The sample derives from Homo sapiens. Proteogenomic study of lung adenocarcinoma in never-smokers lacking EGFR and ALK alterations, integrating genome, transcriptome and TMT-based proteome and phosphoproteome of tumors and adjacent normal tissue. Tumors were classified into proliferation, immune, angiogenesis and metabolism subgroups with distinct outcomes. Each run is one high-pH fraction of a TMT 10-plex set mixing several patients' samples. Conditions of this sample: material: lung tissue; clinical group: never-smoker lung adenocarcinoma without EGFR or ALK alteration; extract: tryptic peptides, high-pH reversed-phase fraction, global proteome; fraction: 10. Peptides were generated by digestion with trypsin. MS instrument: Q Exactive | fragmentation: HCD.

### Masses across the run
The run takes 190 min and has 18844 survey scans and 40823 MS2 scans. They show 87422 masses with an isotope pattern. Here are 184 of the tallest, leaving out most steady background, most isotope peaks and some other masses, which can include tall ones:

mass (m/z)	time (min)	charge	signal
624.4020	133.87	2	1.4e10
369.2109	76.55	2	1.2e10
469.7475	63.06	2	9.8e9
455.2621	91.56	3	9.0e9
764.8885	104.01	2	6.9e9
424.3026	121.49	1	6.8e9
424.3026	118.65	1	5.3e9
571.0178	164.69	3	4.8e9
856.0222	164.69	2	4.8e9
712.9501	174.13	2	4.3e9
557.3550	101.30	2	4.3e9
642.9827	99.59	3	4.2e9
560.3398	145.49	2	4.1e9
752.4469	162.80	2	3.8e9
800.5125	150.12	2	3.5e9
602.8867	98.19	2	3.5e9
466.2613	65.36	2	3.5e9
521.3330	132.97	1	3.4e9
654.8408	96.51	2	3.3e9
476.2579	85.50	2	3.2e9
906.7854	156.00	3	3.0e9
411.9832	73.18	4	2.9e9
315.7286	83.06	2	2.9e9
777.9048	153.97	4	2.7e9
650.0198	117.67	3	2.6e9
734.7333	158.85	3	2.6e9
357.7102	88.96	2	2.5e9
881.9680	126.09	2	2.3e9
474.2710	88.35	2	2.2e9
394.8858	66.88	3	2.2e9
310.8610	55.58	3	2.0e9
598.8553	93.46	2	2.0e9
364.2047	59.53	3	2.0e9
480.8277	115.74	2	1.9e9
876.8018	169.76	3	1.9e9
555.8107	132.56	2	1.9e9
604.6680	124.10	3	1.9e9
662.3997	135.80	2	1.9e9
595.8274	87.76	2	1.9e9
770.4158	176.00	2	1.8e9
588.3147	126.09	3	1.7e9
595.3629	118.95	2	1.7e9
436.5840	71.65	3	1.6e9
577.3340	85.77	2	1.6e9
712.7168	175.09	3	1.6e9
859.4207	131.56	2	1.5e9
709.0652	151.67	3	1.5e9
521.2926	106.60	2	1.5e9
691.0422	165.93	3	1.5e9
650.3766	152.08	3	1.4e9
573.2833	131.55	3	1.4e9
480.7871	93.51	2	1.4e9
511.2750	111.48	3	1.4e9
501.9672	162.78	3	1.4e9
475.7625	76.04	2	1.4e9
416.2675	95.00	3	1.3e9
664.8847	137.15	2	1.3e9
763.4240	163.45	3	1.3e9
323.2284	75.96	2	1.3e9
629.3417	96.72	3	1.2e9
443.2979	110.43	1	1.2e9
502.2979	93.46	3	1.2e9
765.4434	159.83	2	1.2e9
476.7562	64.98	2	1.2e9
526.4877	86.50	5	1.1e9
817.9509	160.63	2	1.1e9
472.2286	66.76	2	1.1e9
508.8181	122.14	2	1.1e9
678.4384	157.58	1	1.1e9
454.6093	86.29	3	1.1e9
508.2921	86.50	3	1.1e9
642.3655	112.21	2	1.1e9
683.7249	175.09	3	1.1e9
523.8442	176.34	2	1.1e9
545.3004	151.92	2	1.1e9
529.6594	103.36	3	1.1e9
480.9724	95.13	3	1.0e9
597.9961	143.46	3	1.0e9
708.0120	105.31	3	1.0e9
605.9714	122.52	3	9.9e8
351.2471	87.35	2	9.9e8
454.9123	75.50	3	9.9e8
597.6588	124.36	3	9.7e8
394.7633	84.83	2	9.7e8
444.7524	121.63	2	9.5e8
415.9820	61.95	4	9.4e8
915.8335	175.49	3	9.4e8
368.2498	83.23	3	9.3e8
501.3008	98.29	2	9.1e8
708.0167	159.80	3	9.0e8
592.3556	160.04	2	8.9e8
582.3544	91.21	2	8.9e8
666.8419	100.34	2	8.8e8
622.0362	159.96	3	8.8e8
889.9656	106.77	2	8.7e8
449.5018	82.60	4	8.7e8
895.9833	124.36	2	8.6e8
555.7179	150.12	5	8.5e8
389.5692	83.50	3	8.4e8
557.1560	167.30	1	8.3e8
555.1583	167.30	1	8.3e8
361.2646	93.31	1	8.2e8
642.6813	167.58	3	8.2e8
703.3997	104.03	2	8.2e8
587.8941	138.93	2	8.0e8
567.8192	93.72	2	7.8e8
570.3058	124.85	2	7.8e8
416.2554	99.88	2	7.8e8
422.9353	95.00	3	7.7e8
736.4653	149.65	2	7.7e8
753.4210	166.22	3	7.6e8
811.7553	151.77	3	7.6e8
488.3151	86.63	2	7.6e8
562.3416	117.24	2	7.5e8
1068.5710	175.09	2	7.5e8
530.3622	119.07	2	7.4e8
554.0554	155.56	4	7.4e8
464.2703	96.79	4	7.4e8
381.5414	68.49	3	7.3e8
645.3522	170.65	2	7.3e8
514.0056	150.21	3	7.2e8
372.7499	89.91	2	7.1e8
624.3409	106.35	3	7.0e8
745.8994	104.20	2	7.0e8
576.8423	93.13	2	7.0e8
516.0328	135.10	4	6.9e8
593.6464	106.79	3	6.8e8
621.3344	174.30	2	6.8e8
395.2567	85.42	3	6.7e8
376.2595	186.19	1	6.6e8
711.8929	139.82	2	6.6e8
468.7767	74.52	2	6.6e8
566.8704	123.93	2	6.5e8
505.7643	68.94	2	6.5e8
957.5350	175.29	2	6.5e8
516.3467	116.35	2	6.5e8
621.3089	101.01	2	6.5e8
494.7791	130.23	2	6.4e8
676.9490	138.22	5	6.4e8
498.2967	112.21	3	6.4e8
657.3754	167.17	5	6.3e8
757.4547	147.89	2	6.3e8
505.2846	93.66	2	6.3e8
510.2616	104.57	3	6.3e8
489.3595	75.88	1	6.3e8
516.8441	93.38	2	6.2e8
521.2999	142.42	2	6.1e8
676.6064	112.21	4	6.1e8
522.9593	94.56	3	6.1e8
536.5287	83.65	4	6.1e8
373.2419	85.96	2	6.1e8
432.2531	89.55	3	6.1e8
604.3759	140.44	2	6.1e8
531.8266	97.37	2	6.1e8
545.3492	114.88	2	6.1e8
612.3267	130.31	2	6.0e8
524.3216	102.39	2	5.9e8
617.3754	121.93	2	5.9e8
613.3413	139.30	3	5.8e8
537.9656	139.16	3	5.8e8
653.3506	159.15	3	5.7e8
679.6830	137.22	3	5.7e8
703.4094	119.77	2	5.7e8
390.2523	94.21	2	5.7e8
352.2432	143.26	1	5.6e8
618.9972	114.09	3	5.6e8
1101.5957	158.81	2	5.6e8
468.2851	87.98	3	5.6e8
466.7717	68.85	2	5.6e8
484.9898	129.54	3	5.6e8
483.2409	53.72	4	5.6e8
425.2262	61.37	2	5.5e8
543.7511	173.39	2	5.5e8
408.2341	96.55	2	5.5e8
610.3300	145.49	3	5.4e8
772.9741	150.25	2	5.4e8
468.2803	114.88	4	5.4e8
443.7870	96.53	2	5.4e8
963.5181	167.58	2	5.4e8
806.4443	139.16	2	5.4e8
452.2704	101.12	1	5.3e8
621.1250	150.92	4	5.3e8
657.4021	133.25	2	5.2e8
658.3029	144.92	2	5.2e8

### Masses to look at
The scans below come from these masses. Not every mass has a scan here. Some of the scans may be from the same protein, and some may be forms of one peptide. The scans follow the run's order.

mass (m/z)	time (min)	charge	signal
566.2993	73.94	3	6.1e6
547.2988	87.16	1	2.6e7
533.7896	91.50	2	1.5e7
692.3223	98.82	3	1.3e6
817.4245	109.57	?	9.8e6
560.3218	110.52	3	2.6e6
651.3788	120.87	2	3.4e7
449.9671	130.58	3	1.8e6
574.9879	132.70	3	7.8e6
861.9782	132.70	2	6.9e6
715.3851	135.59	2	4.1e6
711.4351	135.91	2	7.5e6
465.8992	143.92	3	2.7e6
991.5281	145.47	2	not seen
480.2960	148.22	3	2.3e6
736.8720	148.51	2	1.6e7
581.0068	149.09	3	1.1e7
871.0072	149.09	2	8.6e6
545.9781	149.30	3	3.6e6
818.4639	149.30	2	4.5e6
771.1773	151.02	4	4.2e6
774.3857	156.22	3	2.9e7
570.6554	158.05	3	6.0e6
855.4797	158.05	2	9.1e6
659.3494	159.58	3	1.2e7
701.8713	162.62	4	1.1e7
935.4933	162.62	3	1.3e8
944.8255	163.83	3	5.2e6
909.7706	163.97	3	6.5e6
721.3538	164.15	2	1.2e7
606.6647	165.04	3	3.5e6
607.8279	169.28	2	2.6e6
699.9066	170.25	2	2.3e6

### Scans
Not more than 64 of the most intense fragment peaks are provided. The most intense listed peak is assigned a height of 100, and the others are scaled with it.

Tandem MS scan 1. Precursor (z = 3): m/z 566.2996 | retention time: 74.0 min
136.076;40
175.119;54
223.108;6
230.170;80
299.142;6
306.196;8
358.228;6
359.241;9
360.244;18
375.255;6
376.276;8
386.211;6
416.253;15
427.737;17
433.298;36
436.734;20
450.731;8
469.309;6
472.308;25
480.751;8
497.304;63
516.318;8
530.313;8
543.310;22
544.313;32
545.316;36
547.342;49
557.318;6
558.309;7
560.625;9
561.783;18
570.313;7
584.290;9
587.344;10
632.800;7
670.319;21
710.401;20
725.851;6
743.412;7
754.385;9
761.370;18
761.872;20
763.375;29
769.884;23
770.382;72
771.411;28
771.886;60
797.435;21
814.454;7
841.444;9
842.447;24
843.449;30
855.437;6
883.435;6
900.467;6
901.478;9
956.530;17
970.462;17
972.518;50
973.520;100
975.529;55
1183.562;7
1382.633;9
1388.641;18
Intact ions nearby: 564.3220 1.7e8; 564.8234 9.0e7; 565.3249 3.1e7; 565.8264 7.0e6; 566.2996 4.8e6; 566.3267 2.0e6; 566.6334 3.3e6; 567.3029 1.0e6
Annotation: 136.076 is imm Y, 230.170 is whole tag, 306.196 is b3^2, 358.228 is b1, 376.276 is y1, 386.211 is b4^2, 433.298 is y2, 450.731 is b5^2, 497.304 is b2-NH3, 530.313 is y3-NH3, 547.342 is y3, 560.625 is parent-NH3^3, 632.800 is b8^2, 710.401 is y4, 754.385 is b4-NH3, 771.411 is b4, 797.435 is y5, 883.435 is b5-NH3, 970.462 is b6-NH3, 1183.562 is y8
Possible peptides:
#1 [+229.1629]-QRPC[+57.0215]Q[+0.9840]SYNGK[+229.1629]: 99%

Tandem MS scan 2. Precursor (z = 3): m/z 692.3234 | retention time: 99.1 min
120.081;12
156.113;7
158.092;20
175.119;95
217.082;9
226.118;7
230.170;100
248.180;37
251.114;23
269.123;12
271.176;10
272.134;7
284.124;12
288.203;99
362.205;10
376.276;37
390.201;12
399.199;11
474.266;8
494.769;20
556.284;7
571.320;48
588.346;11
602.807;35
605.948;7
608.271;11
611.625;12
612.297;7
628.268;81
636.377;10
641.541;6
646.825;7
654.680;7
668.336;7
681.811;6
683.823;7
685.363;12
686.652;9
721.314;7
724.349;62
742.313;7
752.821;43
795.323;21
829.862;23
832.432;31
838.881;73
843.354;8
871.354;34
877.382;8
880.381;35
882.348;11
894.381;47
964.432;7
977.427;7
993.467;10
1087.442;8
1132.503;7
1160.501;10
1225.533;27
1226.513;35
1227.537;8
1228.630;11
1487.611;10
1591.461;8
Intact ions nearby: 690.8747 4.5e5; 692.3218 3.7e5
Annotation: 120.081 is imm F, 158.092 is y1-NH3, 175.119 is y1, 217.082 is internal ES, 269.123 is internal NPG, 271.176 is y2-NH3, 284.124 is internal PGE, 288.203 is y2, 399.199 is b3, 474.266 is y4, 494.769 is y8^2, 571.320 is y5, 602.807 is y10^2, 611.625 is y17^3, 628.268 is b6, 668.336 is y6-NH3, 685.363 is y6, 686.652 is parent-NH3^3, 724.349 is y13^2, 742.313 is b8, 752.821 is b14^2, 829.862 is b16^2, 832.432 is y7, 838.881 is y16^2, 843.354 is a9, 871.354 is b9, 894.381 is b17^2, 1226.513 is b12-NH3, 1487.611 is b14-NH3
Possible peptides:
#1 [+42.0106]-AERGGDGGESERFNPGELR: 99%

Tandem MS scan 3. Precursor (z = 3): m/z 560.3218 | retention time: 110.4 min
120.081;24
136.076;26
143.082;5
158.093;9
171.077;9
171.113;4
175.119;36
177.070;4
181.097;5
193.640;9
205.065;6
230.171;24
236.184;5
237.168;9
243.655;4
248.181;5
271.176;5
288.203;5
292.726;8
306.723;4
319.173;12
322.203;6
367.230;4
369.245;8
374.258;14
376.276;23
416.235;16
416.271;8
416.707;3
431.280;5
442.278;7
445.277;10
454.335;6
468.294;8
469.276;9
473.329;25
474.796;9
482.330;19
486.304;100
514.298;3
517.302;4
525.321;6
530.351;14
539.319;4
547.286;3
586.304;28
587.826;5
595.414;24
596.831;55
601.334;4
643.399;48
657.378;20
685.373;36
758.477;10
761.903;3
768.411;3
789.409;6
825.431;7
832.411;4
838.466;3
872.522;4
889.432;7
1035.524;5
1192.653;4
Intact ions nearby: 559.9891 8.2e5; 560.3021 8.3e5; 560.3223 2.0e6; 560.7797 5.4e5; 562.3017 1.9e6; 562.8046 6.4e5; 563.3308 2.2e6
Annotation: 136.076 is imm Y, 158.093 is y1-NH3, 175.119 is y1, 193.640 is b1^2, 230.171 is whole tag, 243.655 is y4^2, 271.176 is y2-NH3, 288.203 is y2, 306.723 is b3^2, 445.277 is b5^2, 468.294 is y4-H2O, 469.276 is y4-NH3, 482.330 is b2-NH3, 486.304 is y4, 539.319 is b7^2, 587.826 is b8-H2O^2, 595.414 is b3-NH3, 596.831 is b8^2, 601.334 is y5, 758.477 is b4-NH3, 789.409 is y7, 872.522 is b5-NH3, 1192.653 is b8
Possible peptides:
#1 [+229.1629]-RLLYNSTDPTLR picked at isotope +1: 99%

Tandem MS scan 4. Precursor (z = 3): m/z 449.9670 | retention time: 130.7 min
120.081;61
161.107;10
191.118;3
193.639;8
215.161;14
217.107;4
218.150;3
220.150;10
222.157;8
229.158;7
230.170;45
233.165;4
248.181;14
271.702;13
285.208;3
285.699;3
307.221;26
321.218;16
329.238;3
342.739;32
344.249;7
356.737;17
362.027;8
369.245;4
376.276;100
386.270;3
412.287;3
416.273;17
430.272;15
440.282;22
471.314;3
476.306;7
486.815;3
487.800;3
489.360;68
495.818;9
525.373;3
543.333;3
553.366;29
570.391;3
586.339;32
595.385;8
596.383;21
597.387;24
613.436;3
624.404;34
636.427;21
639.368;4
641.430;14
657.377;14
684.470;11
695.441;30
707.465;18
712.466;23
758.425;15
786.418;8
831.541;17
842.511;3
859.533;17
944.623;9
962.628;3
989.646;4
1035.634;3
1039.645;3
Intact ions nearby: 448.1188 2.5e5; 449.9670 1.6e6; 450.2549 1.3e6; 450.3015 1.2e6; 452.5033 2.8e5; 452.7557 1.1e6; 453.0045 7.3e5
Annotation: 120.081 is imm F, 193.639 is b1^2, 230.170 is whole tag, 356.737 is b4^2, 376.276 is y1, 386.270 is b1, 430.272 is b5^2, 486.815 is b6^2, 489.360 is y2, 595.385 is b3-H2O, 636.427 is y3, 684.470 is a4, 695.441 is b4-NH3, 712.466 is b4, 831.541 is a5, 842.511 is b5-NH3, 859.533 is b5, 962.628 is y6
Possible peptides:
#1 [+229.1629]-RNIVFLK[+229.1629]: 40%

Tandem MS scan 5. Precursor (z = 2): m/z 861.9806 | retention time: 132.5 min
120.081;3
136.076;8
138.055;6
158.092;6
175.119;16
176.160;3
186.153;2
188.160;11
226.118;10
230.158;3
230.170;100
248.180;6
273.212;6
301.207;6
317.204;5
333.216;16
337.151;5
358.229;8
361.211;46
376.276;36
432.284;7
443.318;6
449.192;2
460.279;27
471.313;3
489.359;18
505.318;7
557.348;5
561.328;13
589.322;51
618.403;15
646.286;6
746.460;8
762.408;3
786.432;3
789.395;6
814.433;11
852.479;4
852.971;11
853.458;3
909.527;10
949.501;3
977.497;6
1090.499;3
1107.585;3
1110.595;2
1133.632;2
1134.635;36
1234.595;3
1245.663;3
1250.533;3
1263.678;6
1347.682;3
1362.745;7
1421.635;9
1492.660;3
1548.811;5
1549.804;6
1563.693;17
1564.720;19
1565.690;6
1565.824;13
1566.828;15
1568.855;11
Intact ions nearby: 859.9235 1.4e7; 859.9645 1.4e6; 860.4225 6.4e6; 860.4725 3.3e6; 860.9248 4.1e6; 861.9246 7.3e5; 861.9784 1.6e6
Annotation: 136.076 is imm Y, 226.118 is internal PQ, 230.170 is whole tag, 333.216 is a1, 361.211 is b1, 376.276 is y1, 432.284 is a2, 460.279 is b2, 489.359 is y2, 561.328 is a3, 589.322 is b3, 618.403 is y3, 646.286 is internal PQYQE, 746.460 is y4, 786.432 is a5, 814.433 is b5, 852.971 is parent-H2O^2, 853.458 is parent-NH3^2, 909.527 is y5, 949.501 is a6, 977.497 is b6, 1134.635 is y7, 1234.595 is b8, 1245.663 is y8-H2O, 1263.678 is y8, 1347.682 is b9, 1362.745 is y9
Possible peptides:
#1 [+229.1629]-MVEPQYQELK[+229.1629]: 99%

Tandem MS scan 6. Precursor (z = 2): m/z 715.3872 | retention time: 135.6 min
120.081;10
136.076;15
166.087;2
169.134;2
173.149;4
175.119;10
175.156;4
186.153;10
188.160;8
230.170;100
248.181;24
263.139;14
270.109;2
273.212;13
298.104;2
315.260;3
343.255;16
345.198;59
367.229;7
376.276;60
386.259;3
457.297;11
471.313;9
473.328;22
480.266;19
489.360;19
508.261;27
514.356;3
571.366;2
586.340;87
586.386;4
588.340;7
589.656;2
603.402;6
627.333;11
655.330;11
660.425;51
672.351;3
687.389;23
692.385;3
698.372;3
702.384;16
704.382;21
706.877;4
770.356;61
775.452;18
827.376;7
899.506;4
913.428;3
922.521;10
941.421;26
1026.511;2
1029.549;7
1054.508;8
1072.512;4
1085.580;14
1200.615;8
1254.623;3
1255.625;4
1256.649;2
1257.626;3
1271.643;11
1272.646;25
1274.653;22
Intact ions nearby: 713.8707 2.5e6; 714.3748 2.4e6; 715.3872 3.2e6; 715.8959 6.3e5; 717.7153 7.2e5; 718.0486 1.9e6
Annotation: 120.081 is imm F, 136.076 is imm Y, 230.170 is whole tag, 345.198 is b1, 376.276 is y1, 480.266 is a2, 489.360 is y2, 508.261 is b2, 603.402 is y3, 627.333 is a3, 655.330 is b3, 660.425 is y4, 706.877 is parent-NH3^2, 770.356 is b4, 775.452 is y5, 827.376 is b5, 913.428 is a6, 922.521 is y6, 941.421 is b6, 1026.511 is a7, 1054.508 is b7, 1085.580 is y7
Possible peptides:
#1 [+229.1629]-DYFDGNLK[+229.1629]: 99%

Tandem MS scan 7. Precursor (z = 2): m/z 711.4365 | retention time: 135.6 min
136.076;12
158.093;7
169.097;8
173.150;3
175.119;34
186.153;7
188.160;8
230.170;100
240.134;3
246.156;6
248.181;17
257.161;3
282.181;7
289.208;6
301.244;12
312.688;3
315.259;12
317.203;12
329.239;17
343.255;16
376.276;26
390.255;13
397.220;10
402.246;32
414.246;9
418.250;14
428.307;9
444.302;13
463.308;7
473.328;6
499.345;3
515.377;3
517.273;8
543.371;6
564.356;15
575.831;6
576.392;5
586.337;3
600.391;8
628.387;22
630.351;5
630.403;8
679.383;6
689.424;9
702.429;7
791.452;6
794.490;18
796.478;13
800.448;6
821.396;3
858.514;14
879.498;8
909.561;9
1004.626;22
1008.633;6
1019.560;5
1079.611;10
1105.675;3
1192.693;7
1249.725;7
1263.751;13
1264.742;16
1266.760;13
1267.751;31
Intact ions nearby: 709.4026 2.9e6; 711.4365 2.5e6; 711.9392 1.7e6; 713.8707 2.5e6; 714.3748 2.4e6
Annotation: 158.093 is y1-NH3, 175.119 is y1, 230.170 is whole tag, 240.134 is internal PAA, 246.156 is y2, 282.181 is internal LPA, 289.208 is a1, 317.203 is b1, 390.255 is a2, 397.220 is y4-NH3, 414.246 is y4, 418.250 is b2, 600.391 is a4, 628.387 is b4, 702.429 is parent-H2O^2, 794.490 is y8, 796.478 is b6, 909.561 is b7, 1004.626 is y10, 1008.633 is b8, 1105.675 is b9
Possible peptides:
#1 [+229.1629]-STPLPAIVPAAR: 99%

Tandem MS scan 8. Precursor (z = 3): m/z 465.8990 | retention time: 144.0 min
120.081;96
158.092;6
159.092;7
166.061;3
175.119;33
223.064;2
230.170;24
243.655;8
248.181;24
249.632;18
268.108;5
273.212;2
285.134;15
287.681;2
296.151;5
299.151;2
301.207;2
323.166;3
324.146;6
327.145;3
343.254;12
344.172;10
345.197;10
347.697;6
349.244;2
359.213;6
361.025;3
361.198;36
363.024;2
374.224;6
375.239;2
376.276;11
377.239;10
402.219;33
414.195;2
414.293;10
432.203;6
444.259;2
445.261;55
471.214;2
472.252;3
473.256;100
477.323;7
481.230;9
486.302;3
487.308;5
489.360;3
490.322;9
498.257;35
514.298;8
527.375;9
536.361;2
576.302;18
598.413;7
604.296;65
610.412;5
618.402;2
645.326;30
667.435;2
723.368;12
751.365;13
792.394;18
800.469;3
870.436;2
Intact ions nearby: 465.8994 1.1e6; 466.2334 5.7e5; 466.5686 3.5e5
Annotation: 120.081 is imm F, 158.092 is y1-NH3, 159.092 is imm W, 175.119 is y1, 230.170 is whole tag, 249.632 is y3^2, 285.134 is internal FH, 296.151 is internal HW-CO, 323.166 is y4^2, 324.146 is internal HW, 344.172 is y2-NH3, 345.197 is b1, 361.198 is y2, 374.224 is a2, 402.219 is b2, 432.203 is internal FFH, 445.261 is a3, 471.214 is internal FHW, 473.256 is b3, 481.230 is y3-NH3, 498.257 is y3, 576.302 is a4, 604.296 is b4, 645.326 is y4, 723.368 is a5, 751.365 is b5, 792.394 is y5
Possible peptides:
#1 [+229.1629]-DGAMFFHWR: 99%

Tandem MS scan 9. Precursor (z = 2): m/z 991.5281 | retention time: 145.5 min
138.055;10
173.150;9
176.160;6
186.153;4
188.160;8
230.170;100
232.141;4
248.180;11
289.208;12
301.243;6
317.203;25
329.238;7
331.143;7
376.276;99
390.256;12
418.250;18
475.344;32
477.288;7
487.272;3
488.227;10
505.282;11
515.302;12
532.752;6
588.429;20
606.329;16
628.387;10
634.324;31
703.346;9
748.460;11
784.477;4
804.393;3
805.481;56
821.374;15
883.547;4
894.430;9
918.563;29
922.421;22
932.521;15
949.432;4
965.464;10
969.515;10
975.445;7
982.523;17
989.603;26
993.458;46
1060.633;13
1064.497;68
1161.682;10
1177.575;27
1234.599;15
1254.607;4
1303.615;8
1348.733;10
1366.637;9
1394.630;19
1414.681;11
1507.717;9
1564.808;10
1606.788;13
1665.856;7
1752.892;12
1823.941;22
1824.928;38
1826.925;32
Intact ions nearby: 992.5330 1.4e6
Annotation: 230.170 is whole tag, 232.141 is y2, 301.243 is a1, 329.238 is b1, 515.302 is b3, 628.387 is b4, 784.477 is b6, 883.547 is b7, 982.523 is parent-NH3^2, 1254.607 is y12
Possible peptides:
#1 [+229.1629]-VGELVGVLAAHC[+57.0215]QGEGR picked at isotope +1: 50%

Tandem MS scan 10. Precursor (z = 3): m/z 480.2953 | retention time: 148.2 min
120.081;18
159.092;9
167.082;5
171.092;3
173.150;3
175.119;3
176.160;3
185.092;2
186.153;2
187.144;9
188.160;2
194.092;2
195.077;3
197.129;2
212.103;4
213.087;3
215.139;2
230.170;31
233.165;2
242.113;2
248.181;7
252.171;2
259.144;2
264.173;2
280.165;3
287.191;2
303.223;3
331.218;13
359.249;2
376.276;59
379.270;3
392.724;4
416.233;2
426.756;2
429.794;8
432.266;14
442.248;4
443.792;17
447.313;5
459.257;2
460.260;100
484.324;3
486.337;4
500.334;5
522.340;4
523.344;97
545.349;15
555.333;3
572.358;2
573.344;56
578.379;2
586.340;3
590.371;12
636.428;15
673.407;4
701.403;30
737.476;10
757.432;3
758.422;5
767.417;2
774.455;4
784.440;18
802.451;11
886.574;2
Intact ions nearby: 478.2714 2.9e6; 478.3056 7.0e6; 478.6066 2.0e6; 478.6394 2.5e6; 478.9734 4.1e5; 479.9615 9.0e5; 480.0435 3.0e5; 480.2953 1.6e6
Annotation: 120.081 is imm F, 187.144 is internal TL-CO, 197.129 is internal TL-H2O, 215.139 is internal TL, 230.170 is whole tag, 303.223 is a1, 331.218 is b1, 359.249 is y1-NH3, 376.276 is y1, 432.266 is a2, 442.248 is b2-H2O, 460.260 is b2, 523.344 is y2, 545.349 is a3, 555.333 is b3-H2O, 573.344 is b3, 636.428 is y3, 673.407 is a4, 701.403 is b4, 737.476 is y4, 774.455 is a5, 784.440 is b5-H2O, 802.451 is b5
Possible peptides:
#1 [+229.1629]-TEIQTLFK[+229.1629] picked at isotope +1: 99%

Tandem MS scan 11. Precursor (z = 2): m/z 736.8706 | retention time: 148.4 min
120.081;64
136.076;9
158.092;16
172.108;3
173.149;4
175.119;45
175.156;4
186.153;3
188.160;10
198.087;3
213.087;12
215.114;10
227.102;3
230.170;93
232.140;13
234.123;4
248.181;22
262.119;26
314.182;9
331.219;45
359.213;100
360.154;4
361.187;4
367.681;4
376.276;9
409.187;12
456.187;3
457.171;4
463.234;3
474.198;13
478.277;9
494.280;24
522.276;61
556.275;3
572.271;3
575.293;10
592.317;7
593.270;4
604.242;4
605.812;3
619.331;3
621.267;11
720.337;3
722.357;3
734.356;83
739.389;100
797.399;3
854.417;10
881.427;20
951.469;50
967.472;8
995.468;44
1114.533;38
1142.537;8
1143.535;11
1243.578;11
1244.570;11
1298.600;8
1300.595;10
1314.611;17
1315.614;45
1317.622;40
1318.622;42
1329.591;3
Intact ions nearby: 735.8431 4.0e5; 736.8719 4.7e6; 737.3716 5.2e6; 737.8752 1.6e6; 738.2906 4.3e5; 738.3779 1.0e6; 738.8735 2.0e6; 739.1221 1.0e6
Annotation: 120.081 is imm F, 136.076 is imm Y, 158.092 is y1-NH3, 175.119 is y1, 213.087 is internal PD, 215.114 is y2-NH3, 230.170 is whole tag, 232.140 is y2, 234.123 is internal FN-CO, 262.119 is internal FN, 314.182 is y3-NH3, 331.219 is a1, 359.213 is b1, 360.154 is internal PDF, 361.187 is internal NFV, 409.187 is internal FNF, 474.198 is internal PDFN, 478.277 is y4, 494.280 is a2, 522.276 is b2, 575.293 is y5-NH3, 592.317 is y5, 619.331 is b3, 621.267 is internal PDFNF, 720.337 is internal PDFNFV, 722.357 is y6-NH3, 734.356 is b4, 739.389 is y6, 854.417 is y7, 881.427 is b5, 951.469 is y8, 967.472 is a6, 995.468 is b6, 1114.533 is y9, 1142.537 is b7, 1143.535 is b7 iso1
Possible peptides:
#1 [+229.1629]-EYPDFNFVGR: 99%

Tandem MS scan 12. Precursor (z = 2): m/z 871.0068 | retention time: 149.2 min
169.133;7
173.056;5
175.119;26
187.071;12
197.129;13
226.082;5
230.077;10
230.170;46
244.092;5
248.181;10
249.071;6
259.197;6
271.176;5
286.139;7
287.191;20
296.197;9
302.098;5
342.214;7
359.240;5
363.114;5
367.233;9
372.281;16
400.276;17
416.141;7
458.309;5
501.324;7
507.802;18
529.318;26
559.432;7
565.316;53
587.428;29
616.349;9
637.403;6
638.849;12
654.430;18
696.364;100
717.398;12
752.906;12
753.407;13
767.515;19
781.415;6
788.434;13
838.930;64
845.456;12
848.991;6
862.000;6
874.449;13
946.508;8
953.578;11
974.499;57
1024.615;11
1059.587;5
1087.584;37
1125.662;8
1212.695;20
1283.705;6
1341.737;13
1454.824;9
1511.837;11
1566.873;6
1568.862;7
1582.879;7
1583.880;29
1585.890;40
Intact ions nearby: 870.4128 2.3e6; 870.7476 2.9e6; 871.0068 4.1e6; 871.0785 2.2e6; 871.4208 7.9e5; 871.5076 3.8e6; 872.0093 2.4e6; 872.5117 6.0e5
Annotation: 169.133 is internal PV-CO, 175.119 is y1, 187.071 is internal GE, 197.129 is internal PV, 230.170 is whole tag, 259.197 is a1, 271.176 is y2-NH3, 287.191 is b1, 296.197 is internal PVV, 342.214 is y3-NH3, 359.240 is y3, 367.233 is internal PVVA, 372.281 is a2, 400.276 is b2, 458.309 is y4, 501.324 is a3, 529.318 is b3, 616.349 is b4, 637.403 is y6-NH3, 654.430 is y6, 717.398 is b5, 767.515 is y7, 788.434 is b6, 845.456 is b7, 862.000 is parent-H2O^2, 946.508 is a8, 953.578 is y9, 974.499 is b8, 1024.615 is y10, 1059.587 is a9, 1087.584 is b9, 1125.662 is y11, 1212.695 is y12, 1283.705 is b11, 1341.737 is y13, 1454.824 is y14
Possible peptides:
#1 [+229.1629]-GLESTAGEIPVVAIR: 99%

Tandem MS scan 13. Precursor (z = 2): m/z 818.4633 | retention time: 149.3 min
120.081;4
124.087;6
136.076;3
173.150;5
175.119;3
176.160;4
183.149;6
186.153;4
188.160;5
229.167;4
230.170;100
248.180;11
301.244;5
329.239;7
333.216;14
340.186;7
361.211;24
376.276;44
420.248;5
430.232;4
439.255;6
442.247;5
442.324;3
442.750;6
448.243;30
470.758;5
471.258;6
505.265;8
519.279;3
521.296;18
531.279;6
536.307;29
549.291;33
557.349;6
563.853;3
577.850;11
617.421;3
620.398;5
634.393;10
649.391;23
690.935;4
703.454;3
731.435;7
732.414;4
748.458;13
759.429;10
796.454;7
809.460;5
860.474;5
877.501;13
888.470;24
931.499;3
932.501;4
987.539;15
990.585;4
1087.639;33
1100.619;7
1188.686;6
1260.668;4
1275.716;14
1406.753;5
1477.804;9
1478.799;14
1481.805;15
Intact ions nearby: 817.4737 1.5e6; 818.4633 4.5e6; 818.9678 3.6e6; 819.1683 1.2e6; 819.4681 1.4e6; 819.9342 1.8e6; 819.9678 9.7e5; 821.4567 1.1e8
Annotation: 230.170 is whole tag, 333.216 is a1, 340.186 is internal PIE, 361.211 is b1, 376.276 is y1, 420.248 is a2, 430.232 is b2-H2O, 439.255 is y5^2, 448.243 is b2, 519.279 is y2-NH3, 521.296 is a3, 531.279 is b3-H2O, 536.307 is y2, 549.291 is b3, 649.391 is y3, 731.435 is y4-NH3, 748.458 is y4, 759.429 is b5, 809.460 is parent-H2O^2, 860.474 is y5-NH3, 877.501 is y5, 888.470 is b6, 987.539 is b7, 990.585 is y6, 1087.639 is y7, 1100.619 is b8, 1188.686 is y8, 1275.716 is y9
Possible peptides:
#1 [+229.1629]-MSTPIEVLC[+57.0215]K[+229.1629]: 99%

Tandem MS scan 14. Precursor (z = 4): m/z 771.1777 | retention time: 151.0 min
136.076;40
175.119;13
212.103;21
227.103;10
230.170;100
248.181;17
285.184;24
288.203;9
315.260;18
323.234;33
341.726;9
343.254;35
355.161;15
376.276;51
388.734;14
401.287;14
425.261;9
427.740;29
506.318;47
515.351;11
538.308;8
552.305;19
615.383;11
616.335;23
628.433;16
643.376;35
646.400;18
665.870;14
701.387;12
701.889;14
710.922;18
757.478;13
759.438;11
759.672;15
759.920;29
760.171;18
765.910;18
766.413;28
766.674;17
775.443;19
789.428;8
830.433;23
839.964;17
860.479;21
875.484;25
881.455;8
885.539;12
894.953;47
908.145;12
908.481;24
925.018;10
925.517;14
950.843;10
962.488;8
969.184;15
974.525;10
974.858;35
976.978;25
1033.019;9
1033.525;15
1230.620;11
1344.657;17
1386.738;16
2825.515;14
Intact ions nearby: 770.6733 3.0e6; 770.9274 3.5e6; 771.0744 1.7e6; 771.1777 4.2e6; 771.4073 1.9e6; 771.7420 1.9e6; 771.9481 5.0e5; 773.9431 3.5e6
Annotation: 136.076 is imm Y, 227.103 is internal PE, 230.170 is whole tag, 315.260 is a1, 323.234 is y3^2, 343.254 is b1, 355.161 is internal PEQ, 376.276 is y1, 388.734 is b4^2, 506.318 is b2, 515.351 is y2-NH3, 552.305 is b7^2, 616.335 is b8^2, 628.433 is y3-NH3, 646.400 is y8^2, 665.870 is b9^2, 701.387 is b10^2, 701.889 is b10^2 iso1, 710.922 is y9^2, 757.478 is y4-NH3, 759.438 is b4-NH3, 765.910 is b11^2, 766.413 is parent-NH3^4, 775.443 is y10^2, 830.433 is b12^2, 839.964 is y11^2, 860.479 is b5-NH3, 875.484 is y12^2, 885.539 is y5-NH3, 894.953 is b13^2, 925.018 is y13^2, 925.517 is y13^2 iso1, 1033.019 is b15^2, 1033.525 is b15^2 iso1
Possible peptides:
#1 [+229.1629]-LYNRTPEQVAEEEYLLQELRK[+229.1629] picked at isotope +2: 99%

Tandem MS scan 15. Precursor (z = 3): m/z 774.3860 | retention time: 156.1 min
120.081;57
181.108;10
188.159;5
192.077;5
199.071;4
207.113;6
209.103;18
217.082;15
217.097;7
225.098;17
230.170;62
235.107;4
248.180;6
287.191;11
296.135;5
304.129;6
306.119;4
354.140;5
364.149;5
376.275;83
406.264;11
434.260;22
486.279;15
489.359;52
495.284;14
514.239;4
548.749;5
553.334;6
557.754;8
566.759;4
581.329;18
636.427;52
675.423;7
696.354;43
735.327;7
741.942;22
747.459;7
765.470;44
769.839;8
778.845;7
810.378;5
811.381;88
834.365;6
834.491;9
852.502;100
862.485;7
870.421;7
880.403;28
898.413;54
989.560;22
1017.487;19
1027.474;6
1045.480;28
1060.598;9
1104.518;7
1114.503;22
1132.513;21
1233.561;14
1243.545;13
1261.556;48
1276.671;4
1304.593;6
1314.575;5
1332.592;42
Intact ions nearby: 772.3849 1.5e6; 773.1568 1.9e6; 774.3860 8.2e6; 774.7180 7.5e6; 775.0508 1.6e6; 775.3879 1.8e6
Annotation: 120.081 is imm F, 181.108 is internal AH-CO, 199.071 is internal SE-H2O, 207.113 is internal SF-CO, 209.103 is internal AH, 217.082 is internal SE, 217.097 is internal SF-H2O, 225.098 is internal HS, 230.170 is whole tag, 235.107 is internal SF, 287.191 is b1, 296.135 is internal AHS, 354.140 is internal HSE, 364.149 is internal FSE, 376.275 is y1, 406.264 is a2, 434.260 is b2, 486.279 is y6-H2O^2, 489.359 is y2, 495.284 is y6^2, 553.334 is a3, 581.329 is b3, 636.427 is y3, 696.354 is b4, 735.327 is b11^2, 747.459 is y4-H2O, 765.470 is y4, 769.839 is b12-H2O^2, 778.845 is b12^2, 811.381 is b5, 834.365 is b13-H2O^2, 834.491 is y5-H2O, 852.502 is y5, 870.421 is a6, 880.403 is b6-H2O, 898.413 is b6, 989.560 is y6, 1017.487 is a7, 1027.474 is b7-H2O, 1045.480 is b7, 1060.598 is y7, 1104.518 is a8, 1114.503 is b8-H2O, 1132.513 is b8, 1233.561 is a9, 1243.545 is b9-H2O, 1261.556 is b9, 1276.671 is y9, 1304.593 is a10, 1314.575 is b10-H2O, 1332.592 is b10
Possible peptides:
#1 [+229.1629]-GFFDDSFSEAHSEFLK[+229.1629]: 99%

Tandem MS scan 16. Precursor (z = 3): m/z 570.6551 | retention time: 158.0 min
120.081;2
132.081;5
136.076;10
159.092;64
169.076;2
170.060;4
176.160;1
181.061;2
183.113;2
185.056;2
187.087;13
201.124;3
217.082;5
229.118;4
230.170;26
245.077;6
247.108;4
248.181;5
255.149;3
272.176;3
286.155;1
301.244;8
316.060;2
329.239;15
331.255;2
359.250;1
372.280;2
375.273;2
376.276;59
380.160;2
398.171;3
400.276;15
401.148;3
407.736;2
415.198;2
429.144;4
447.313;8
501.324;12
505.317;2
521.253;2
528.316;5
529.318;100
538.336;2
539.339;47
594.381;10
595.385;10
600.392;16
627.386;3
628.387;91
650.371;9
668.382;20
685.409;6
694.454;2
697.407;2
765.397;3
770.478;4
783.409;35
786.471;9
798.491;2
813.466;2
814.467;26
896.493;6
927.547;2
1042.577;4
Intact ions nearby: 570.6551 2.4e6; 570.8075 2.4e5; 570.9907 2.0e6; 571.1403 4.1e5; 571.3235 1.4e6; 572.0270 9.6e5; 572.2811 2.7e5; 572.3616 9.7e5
Annotation: 136.076 is imm Y, 159.092 is imm W, 201.124 is internal EV-CO, 217.082 is internal DE-CO, 229.118 is internal EV, 230.170 is whole tag, 245.077 is internal DE, 286.155 is internal VW, 301.244 is a1, 329.239 is b1, 359.250 is y1-NH3, 372.280 is a2, 376.276 is y1, 400.276 is b2, 415.198 is internal EVW, 501.324 is a3, 529.318 is b3, 539.339 is y2, 600.392 is a4, 628.387 is b4, 650.371 is y3-H2O, 668.382 is y3, 765.397 is y4-H2O, 783.409 is y4, 786.471 is a5, 814.467 is b5, 896.493 is y5, 927.547 is b6, 1042.577 is b7
Possible peptides:
#1 [+229.1629]-VAEVWLDEYK[+229.1629]: 99%

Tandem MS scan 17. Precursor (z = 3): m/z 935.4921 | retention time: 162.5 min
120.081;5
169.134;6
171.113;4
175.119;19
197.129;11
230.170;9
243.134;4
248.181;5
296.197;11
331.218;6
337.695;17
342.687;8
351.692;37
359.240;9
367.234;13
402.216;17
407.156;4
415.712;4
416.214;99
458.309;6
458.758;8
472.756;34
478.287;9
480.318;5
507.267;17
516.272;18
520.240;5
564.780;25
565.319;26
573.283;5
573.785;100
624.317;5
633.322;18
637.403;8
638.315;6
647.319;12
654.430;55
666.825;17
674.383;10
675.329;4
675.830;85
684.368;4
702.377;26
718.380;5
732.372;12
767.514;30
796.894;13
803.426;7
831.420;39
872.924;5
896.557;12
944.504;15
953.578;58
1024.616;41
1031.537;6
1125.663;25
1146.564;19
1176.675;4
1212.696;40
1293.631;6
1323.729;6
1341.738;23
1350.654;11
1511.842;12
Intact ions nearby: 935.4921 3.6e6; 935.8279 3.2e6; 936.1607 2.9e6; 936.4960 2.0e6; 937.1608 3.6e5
Compared with scan 12, this peptide measures about 1063.46 Da heavier. Shared peaks include that scan's y4, y6, y7, y9, y10, y11, y12 and y13. Shifted by that mass: scan 12's b1 to 1350.654 (b10 here).
Annotation: 120.081 is imm F, 169.134 is internal PV-CO, 171.113 is internal GL, 175.119 is y1, 197.129 is internal PV, 230.170 is whole tag, 243.134 is internal EL, 296.197 is internal PVV, 331.218 is b1, 342.687 is b4-H2O^2, 351.692 is b4^2, 359.240 is y3, 367.234 is internal PVVA, 407.156 is internal SDFG, 416.214 is b5^2, 458.309 is y4, 472.756 is b6^2, 478.287 is b2, 480.318 is internal PVVAI, 507.267 is b7-H2O^2, 516.272 is b7^2, 564.780 is b8-H2O^2, 565.319 is b3, 573.785 is b8^2, 637.403 is y6-NH3, 638.315 is b9-H2O^2, 647.319 is b9^2, 654.430 is y6, 666.825 is b10-H2O^2, 674.383 is a4, 675.830 is b10^2, 684.368 is b4-H2O, 702.377 is b4, 732.372 is b11^2, 767.514 is y7, 796.894 is b12^2, 803.426 is a5, 831.420 is b5, 896.557 is y8, 944.504 is b6, 953.578 is y9, 1024.616 is y10, 1031.537 is b7, 1125.663 is y11, 1146.564 is b8, 1212.696 is y12, 1293.631 is b9, 1323.729 is y13-H2O, 1341.738 is y13, 1350.654 is b10, 1511.842 is y15
Possible peptides:
#1 [+229.1629]-TFSHELSDFGLESTAGEIPVVAIR: 99%

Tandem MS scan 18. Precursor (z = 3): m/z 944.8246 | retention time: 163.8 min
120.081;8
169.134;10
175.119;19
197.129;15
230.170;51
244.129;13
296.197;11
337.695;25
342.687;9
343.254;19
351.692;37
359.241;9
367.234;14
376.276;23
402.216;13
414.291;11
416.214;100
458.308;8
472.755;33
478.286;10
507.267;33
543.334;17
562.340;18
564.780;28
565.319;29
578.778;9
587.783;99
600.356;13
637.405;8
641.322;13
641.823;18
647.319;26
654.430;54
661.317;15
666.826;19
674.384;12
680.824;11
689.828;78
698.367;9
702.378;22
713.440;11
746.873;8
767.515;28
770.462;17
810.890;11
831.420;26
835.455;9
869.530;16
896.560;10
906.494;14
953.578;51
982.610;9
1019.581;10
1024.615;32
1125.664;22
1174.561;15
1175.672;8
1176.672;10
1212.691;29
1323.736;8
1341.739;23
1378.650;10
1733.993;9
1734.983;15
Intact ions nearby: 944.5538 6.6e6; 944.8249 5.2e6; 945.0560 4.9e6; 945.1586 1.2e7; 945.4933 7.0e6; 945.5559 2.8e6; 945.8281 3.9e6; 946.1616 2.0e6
Compared with scan 17, the neutral mass is about 28.00 Da heavier. Recurring here: scan 17's y6, y7, y8, y9, y10, y11, y12 and y13. Moved by the same mass, divided by the ion's charge: that scan's b8 to 1174.561, b8^2 to 587.783, b9^2 to 661.317, b10 to 1378.650, b10^2 to 689.828.
Annotation: 120.081 is imm F, 169.134 is internal PV-CO, 175.119 is y1, 197.129 is internal PV, 230.170 is whole tag, 296.197 is internal PVV, 342.687 is b4-H2O^2, 351.692 is b4^2, 359.241 is y3, 367.234 is internal PVVA, 416.214 is b5^2, 458.308 is y4, 472.755 is b6^2, 478.286 is b2, 565.319 is b3, 578.778 is b8-H2O^2, 587.783 is b8^2, 637.405 is y6-NH3, 654.430 is y6, 661.317 is b9^2, 674.384 is a4, 680.824 is b10-H2O^2, 689.828 is b10^2, 702.378 is b4, 767.515 is y7, 810.890 is b12^2, 831.420 is b5, 896.560 is y8, 953.578 is y9, 1024.615 is y10, 1125.664 is y11, 1174.561 is b8, 1212.691 is y12, 1323.736 is y13-H2O, 1341.739 is y13, 1378.650 is b10
Possible peptides:
#1 [+229.1629]-TFSHELS[+27.9949]DFGLESTAGEIPVVAIR: 90%

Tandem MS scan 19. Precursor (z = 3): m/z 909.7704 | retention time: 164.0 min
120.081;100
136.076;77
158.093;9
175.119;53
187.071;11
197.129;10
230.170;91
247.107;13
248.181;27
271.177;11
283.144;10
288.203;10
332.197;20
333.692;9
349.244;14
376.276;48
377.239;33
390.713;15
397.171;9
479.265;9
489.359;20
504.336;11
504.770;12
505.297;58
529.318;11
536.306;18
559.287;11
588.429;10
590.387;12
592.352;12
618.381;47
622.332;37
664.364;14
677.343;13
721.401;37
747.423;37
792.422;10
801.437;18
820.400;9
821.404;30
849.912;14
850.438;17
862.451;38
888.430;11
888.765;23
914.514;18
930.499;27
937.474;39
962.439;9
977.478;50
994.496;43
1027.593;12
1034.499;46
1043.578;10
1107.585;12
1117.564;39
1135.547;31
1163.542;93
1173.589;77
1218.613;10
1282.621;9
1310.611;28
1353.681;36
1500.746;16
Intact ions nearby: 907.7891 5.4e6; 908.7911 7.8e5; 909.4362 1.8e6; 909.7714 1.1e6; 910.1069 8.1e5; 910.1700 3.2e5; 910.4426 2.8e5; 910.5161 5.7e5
Annotation: 120.081 is imm F, 136.076 is imm Y, 158.093 is y1-NH3, 175.119 is y1, 187.071 is internal GE, 230.170 is whole tag, 271.177 is y2-NH3, 288.203 is y2, 349.244 is a1, 377.239 is b1, 505.297 is b2, 590.387 is a3, 618.381 is b3, 622.332 is y5, 721.401 is y6, 747.423 is b4, 850.438 is y7, 862.451 is b5, 888.430 is parent-CH4SO^3, 888.765 is parent-CH4SO^3 iso1, 937.474 is y8, 977.478 is b6, 994.496 is y9, 1034.499 is b7, 1107.585 is y10, 1135.547 is a8, 1163.542 is b8, 1282.621 is a9, 1310.611 is b9, 1353.681 is y12-CH4SO, 1500.746 is y13-CH4SO
Possible peptides:
#1 [+229.1629]-FQLEDDGEFYM[+15.9949]IGSEVGNYLR: 90%

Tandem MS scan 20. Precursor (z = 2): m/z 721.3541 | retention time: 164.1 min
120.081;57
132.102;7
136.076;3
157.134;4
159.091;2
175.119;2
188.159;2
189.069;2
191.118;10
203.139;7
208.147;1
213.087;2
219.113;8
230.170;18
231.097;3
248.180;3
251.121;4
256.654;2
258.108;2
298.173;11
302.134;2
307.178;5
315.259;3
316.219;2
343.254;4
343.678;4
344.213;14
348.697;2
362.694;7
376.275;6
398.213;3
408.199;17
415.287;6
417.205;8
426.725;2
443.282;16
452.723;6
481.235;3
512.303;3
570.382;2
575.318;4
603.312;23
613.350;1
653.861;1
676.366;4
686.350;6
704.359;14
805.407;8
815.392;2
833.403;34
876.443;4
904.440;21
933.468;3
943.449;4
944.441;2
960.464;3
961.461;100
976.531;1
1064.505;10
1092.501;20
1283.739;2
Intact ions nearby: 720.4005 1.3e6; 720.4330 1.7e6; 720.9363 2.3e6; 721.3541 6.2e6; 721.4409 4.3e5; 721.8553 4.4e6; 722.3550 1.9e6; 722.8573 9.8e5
Annotation: 120.081 is imm F, 132.102 is y1, 189.069 is internal GM, 191.118 is internal FA-CO, 203.139 is y2, 213.087 is internal TE-H2O, 219.113 is internal FA, 230.170 is whole tag, 231.097 is internal TE, 258.108 is internal EAG, 302.134 is internal TEA, 316.219 is a1, 344.213 is b1, 415.287 is a2, 443.282 is b2, 575.318 is a3, 603.312 is b3, 676.366 is a4, 686.350 is b4-H2O, 704.359 is b4, 805.407 is a5, 815.392 is b5-H2O, 833.403 is b5, 876.443 is a6, 904.440 is b6, 933.468 is a7, 943.449 is b7-H2O, 944.441 is b7-NH3, 961.461 is b7, 1064.505 is a8, 1092.501 is b8
Possible peptides:
#1 [+229.1629]-NVC[+57.0215]TEAGMFAI: 99%

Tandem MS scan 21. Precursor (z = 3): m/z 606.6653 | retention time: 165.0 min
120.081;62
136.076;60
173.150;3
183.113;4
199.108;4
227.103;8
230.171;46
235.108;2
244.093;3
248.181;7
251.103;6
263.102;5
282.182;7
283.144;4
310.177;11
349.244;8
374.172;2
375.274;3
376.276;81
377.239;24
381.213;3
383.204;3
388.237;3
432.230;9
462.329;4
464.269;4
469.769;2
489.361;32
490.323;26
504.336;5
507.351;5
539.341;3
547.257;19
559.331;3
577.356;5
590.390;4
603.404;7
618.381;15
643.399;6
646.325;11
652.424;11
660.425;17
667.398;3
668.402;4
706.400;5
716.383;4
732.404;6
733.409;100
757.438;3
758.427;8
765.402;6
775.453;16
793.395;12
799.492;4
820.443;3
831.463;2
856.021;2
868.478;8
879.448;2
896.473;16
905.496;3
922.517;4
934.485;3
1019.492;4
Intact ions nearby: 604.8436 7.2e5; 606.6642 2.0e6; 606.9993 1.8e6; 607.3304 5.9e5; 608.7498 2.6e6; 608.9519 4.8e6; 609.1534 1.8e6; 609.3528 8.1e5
Against scan 6, the neutral mass is about 388.21 Da heavier. Recurring here: that scan's y1, y2, y3, y4, y5 and y6. Shifted by that mass: that scan's b1 to 733.409 (b4 here), b2 to 896.473 (b5 here).
Annotation: 120.081 is imm F, 136.076 is imm Y, 230.171 is whole tag, 235.108 is internal FD-CO, 244.093 is internal QD, 263.102 is internal FD, 349.244 is a1, 376.276 is y1, 377.239 is b1, 462.329 is a2, 489.361 is y2, 490.323 is b2, 590.390 is a3, 603.404 is y3, 618.381 is b3, 643.399 is y4-NH3, 660.425 is y4, 716.383 is b4-NH3, 733.409 is b4, 757.438 is y5-H2O, 758.427 is y5-NH3, 775.453 is y5, 868.478 is a5, 879.448 is b5-NH3, 896.473 is b5, 905.496 is y6-NH3, 922.517 is y6
Possible peptides:
#1 [+229.1629]-FLQDYFDGNLK[+229.1629]: 99%

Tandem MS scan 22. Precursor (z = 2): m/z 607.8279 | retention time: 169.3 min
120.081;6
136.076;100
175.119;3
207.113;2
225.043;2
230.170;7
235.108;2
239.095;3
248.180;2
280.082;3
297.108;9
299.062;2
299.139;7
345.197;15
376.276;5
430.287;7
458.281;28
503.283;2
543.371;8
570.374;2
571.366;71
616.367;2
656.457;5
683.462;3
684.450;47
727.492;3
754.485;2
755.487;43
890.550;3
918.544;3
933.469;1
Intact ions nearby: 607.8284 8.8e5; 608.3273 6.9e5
Annotation: 136.076 is imm Y, 207.113 is internal AY-CO, 230.170 is whole tag, 235.108 is internal AY, 297.108 is y2, 345.197 is b1, 430.287 is a2, 458.281 is b2, 543.371 is a3, 571.366 is b3, 656.457 is a4, 684.450 is b4, 727.492 is a5, 755.487 is b5, 890.550 is a6, 918.544 is b6
Possible peptides:
#1 [+229.1629]-DLLIAYYD: 99%

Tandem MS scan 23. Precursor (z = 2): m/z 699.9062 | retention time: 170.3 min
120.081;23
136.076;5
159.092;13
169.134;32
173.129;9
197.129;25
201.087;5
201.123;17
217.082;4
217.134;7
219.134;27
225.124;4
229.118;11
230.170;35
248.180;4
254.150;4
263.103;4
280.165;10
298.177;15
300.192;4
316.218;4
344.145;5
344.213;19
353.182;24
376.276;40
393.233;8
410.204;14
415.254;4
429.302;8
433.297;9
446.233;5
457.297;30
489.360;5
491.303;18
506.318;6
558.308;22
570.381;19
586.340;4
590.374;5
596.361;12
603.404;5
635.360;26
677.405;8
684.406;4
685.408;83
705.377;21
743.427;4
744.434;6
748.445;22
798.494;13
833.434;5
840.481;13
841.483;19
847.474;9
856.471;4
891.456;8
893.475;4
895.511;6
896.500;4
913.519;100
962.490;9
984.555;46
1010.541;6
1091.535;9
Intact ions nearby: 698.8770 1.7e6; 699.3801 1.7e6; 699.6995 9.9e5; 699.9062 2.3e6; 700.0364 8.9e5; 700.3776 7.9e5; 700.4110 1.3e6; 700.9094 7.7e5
Annotation: 169.134 is internal PV-CO, 197.129 is internal PV, 201.123 is y2-H2O, 219.134 is y2, 229.118 is internal LD, 230.170 is whole tag, 280.165 is internal PVT-H2O, 298.177 is internal PVT, 300.192 is y3-H2O, 316.218 is a1, 344.145 is internal DID, 344.213 is b1, 415.254 is y4, 429.302 is a2, 457.297 is b2, 570.381 is b3, 685.408 is b4, 798.494 is b5, 895.511 is b6-H2O, 896.500 is b6-NH3, 913.519 is b6, 984.555 is b7
Possible peptides:
#1 [+229.1629]-NLLDIDAPVTV: 99%

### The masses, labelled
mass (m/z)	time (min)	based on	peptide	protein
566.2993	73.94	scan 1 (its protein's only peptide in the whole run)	[+229.1629]-QRPC[+57.0215]Q[+0.9840]SYNGK[+229.1629]	TSPAN8 (rests on one peptide)
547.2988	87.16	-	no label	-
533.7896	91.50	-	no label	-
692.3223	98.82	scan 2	[+42.0106]-AERGGDGGESERFNPGELR	TCERG1
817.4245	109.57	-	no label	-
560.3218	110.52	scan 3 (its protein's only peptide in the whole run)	[+229.1629]-RLLYNSTDPTLR picked at isotope +1	MYO1G (rests on one peptide)
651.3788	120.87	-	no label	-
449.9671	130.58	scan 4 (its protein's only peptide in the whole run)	[+229.1629]-RNIVFLK[+229.1629] (only a guess)	GAL3ST1, if the peptide is right (rests on one peptide)
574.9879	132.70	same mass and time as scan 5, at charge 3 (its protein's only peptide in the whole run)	[+229.1629]-MVEPQYQELK[+229.1629]	PIR (rests on one peptide)
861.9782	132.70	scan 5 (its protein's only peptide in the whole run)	[+229.1629]-MVEPQYQELK[+229.1629]	PIR (rests on one peptide)
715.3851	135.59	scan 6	[+229.1629]-DYFDGNLK[+229.1629]	PDIA3
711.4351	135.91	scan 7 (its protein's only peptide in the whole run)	[+229.1629]-STPLPAIVPAAR	LYPLA1 (rests on one peptide)
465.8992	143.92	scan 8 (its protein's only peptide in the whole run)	[+229.1629]-DGAMFFHWR	DMAP1 (rests on one peptide)
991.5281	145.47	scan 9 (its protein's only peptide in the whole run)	[+229.1629]-VGELVGVLAAHC[+57.0215]QGEGR picked at isotope +1 (uncertain)	MYO1G, if the peptide is right (rests on one peptide)
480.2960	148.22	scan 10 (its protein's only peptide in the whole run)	[+229.1629]-TEIQTLFK[+229.1629] picked at isotope +1	ARFGAP2 (rests on one peptide)
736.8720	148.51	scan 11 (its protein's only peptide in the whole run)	[+229.1629]-EYPDFNFVGR	QKI (rests on one peptide)
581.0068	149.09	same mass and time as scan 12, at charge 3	[+229.1629]-GLESTAGEIPVVAIR	PDIA3
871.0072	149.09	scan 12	[+229.1629]-GLESTAGEIPVVAIR	PDIA3
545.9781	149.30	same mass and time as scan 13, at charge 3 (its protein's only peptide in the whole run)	[+229.1629]-MSTPIEVLC[+57.0215]K[+229.1629]	CSNK1D (or a close relative) (rests on one peptide)
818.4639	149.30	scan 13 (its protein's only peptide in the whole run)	[+229.1629]-MSTPIEVLC[+57.0215]K[+229.1629]	CSNK1D (or a close relative) (rests on one peptide)
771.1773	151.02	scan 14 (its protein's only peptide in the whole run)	[+229.1629]-LYNRTPEQVAEEEYLLQELRK[+229.1629] picked at isotope +2	DMAP1 (rests on one peptide)
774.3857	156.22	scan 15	[+229.1629]-GFFDDSFSEAHSEFLK[+229.1629]	PDIA3
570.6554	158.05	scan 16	[+229.1629]-VAEVWLDEYK[+229.1629]	GALNT5
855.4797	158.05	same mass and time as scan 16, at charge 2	[+229.1629]-VAEVWLDEYK[+229.1629]	GALNT5
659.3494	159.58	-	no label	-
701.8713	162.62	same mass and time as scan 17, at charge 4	[+229.1629]-TFSHELSDFGLESTAGEIPVVAIR	PDIA3
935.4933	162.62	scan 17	[+229.1629]-TFSHELSDFGLESTAGEIPVVAIR	PDIA3
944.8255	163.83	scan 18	[+229.1629]-TFSHELS[+27.9949]DFGLESTAGEIPVVAIR	PDIA3
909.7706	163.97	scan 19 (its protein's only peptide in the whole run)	[+229.1629]-FQLEDDGEFYM[+15.9949]IGSEVGNYLR	SMARCB1 (rests on one peptide)
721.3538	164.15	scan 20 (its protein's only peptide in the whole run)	[+229.1629]-NVC[+57.0215]TEAGMFAI	PSMC6 (rests on one peptide)
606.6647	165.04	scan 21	[+229.1629]-FLQDYFDGNLK[+229.1629]	PDIA3
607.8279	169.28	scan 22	[+229.1629]-DLLIAYYD	PDIA3
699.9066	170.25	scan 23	[+229.1629]-NLLDIDAPVTV	PPP3CA

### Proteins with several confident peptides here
- Scans 6, 12, 15, 17, 18, 21 and 22: 6 peptides of Protein disulfide-isomerase A3 (PDIA3, P30101). These scans cover residues 158-173, 259-266, 306-329 and 352-362 of its 505 residues.
- Scans 8 and 14: 2 peptides of DNA methyltransferase 1-associated protein 1 (DMAP1, Q9NPF5). These scans cover residues 107-115 and 233-253 of its 467 residues.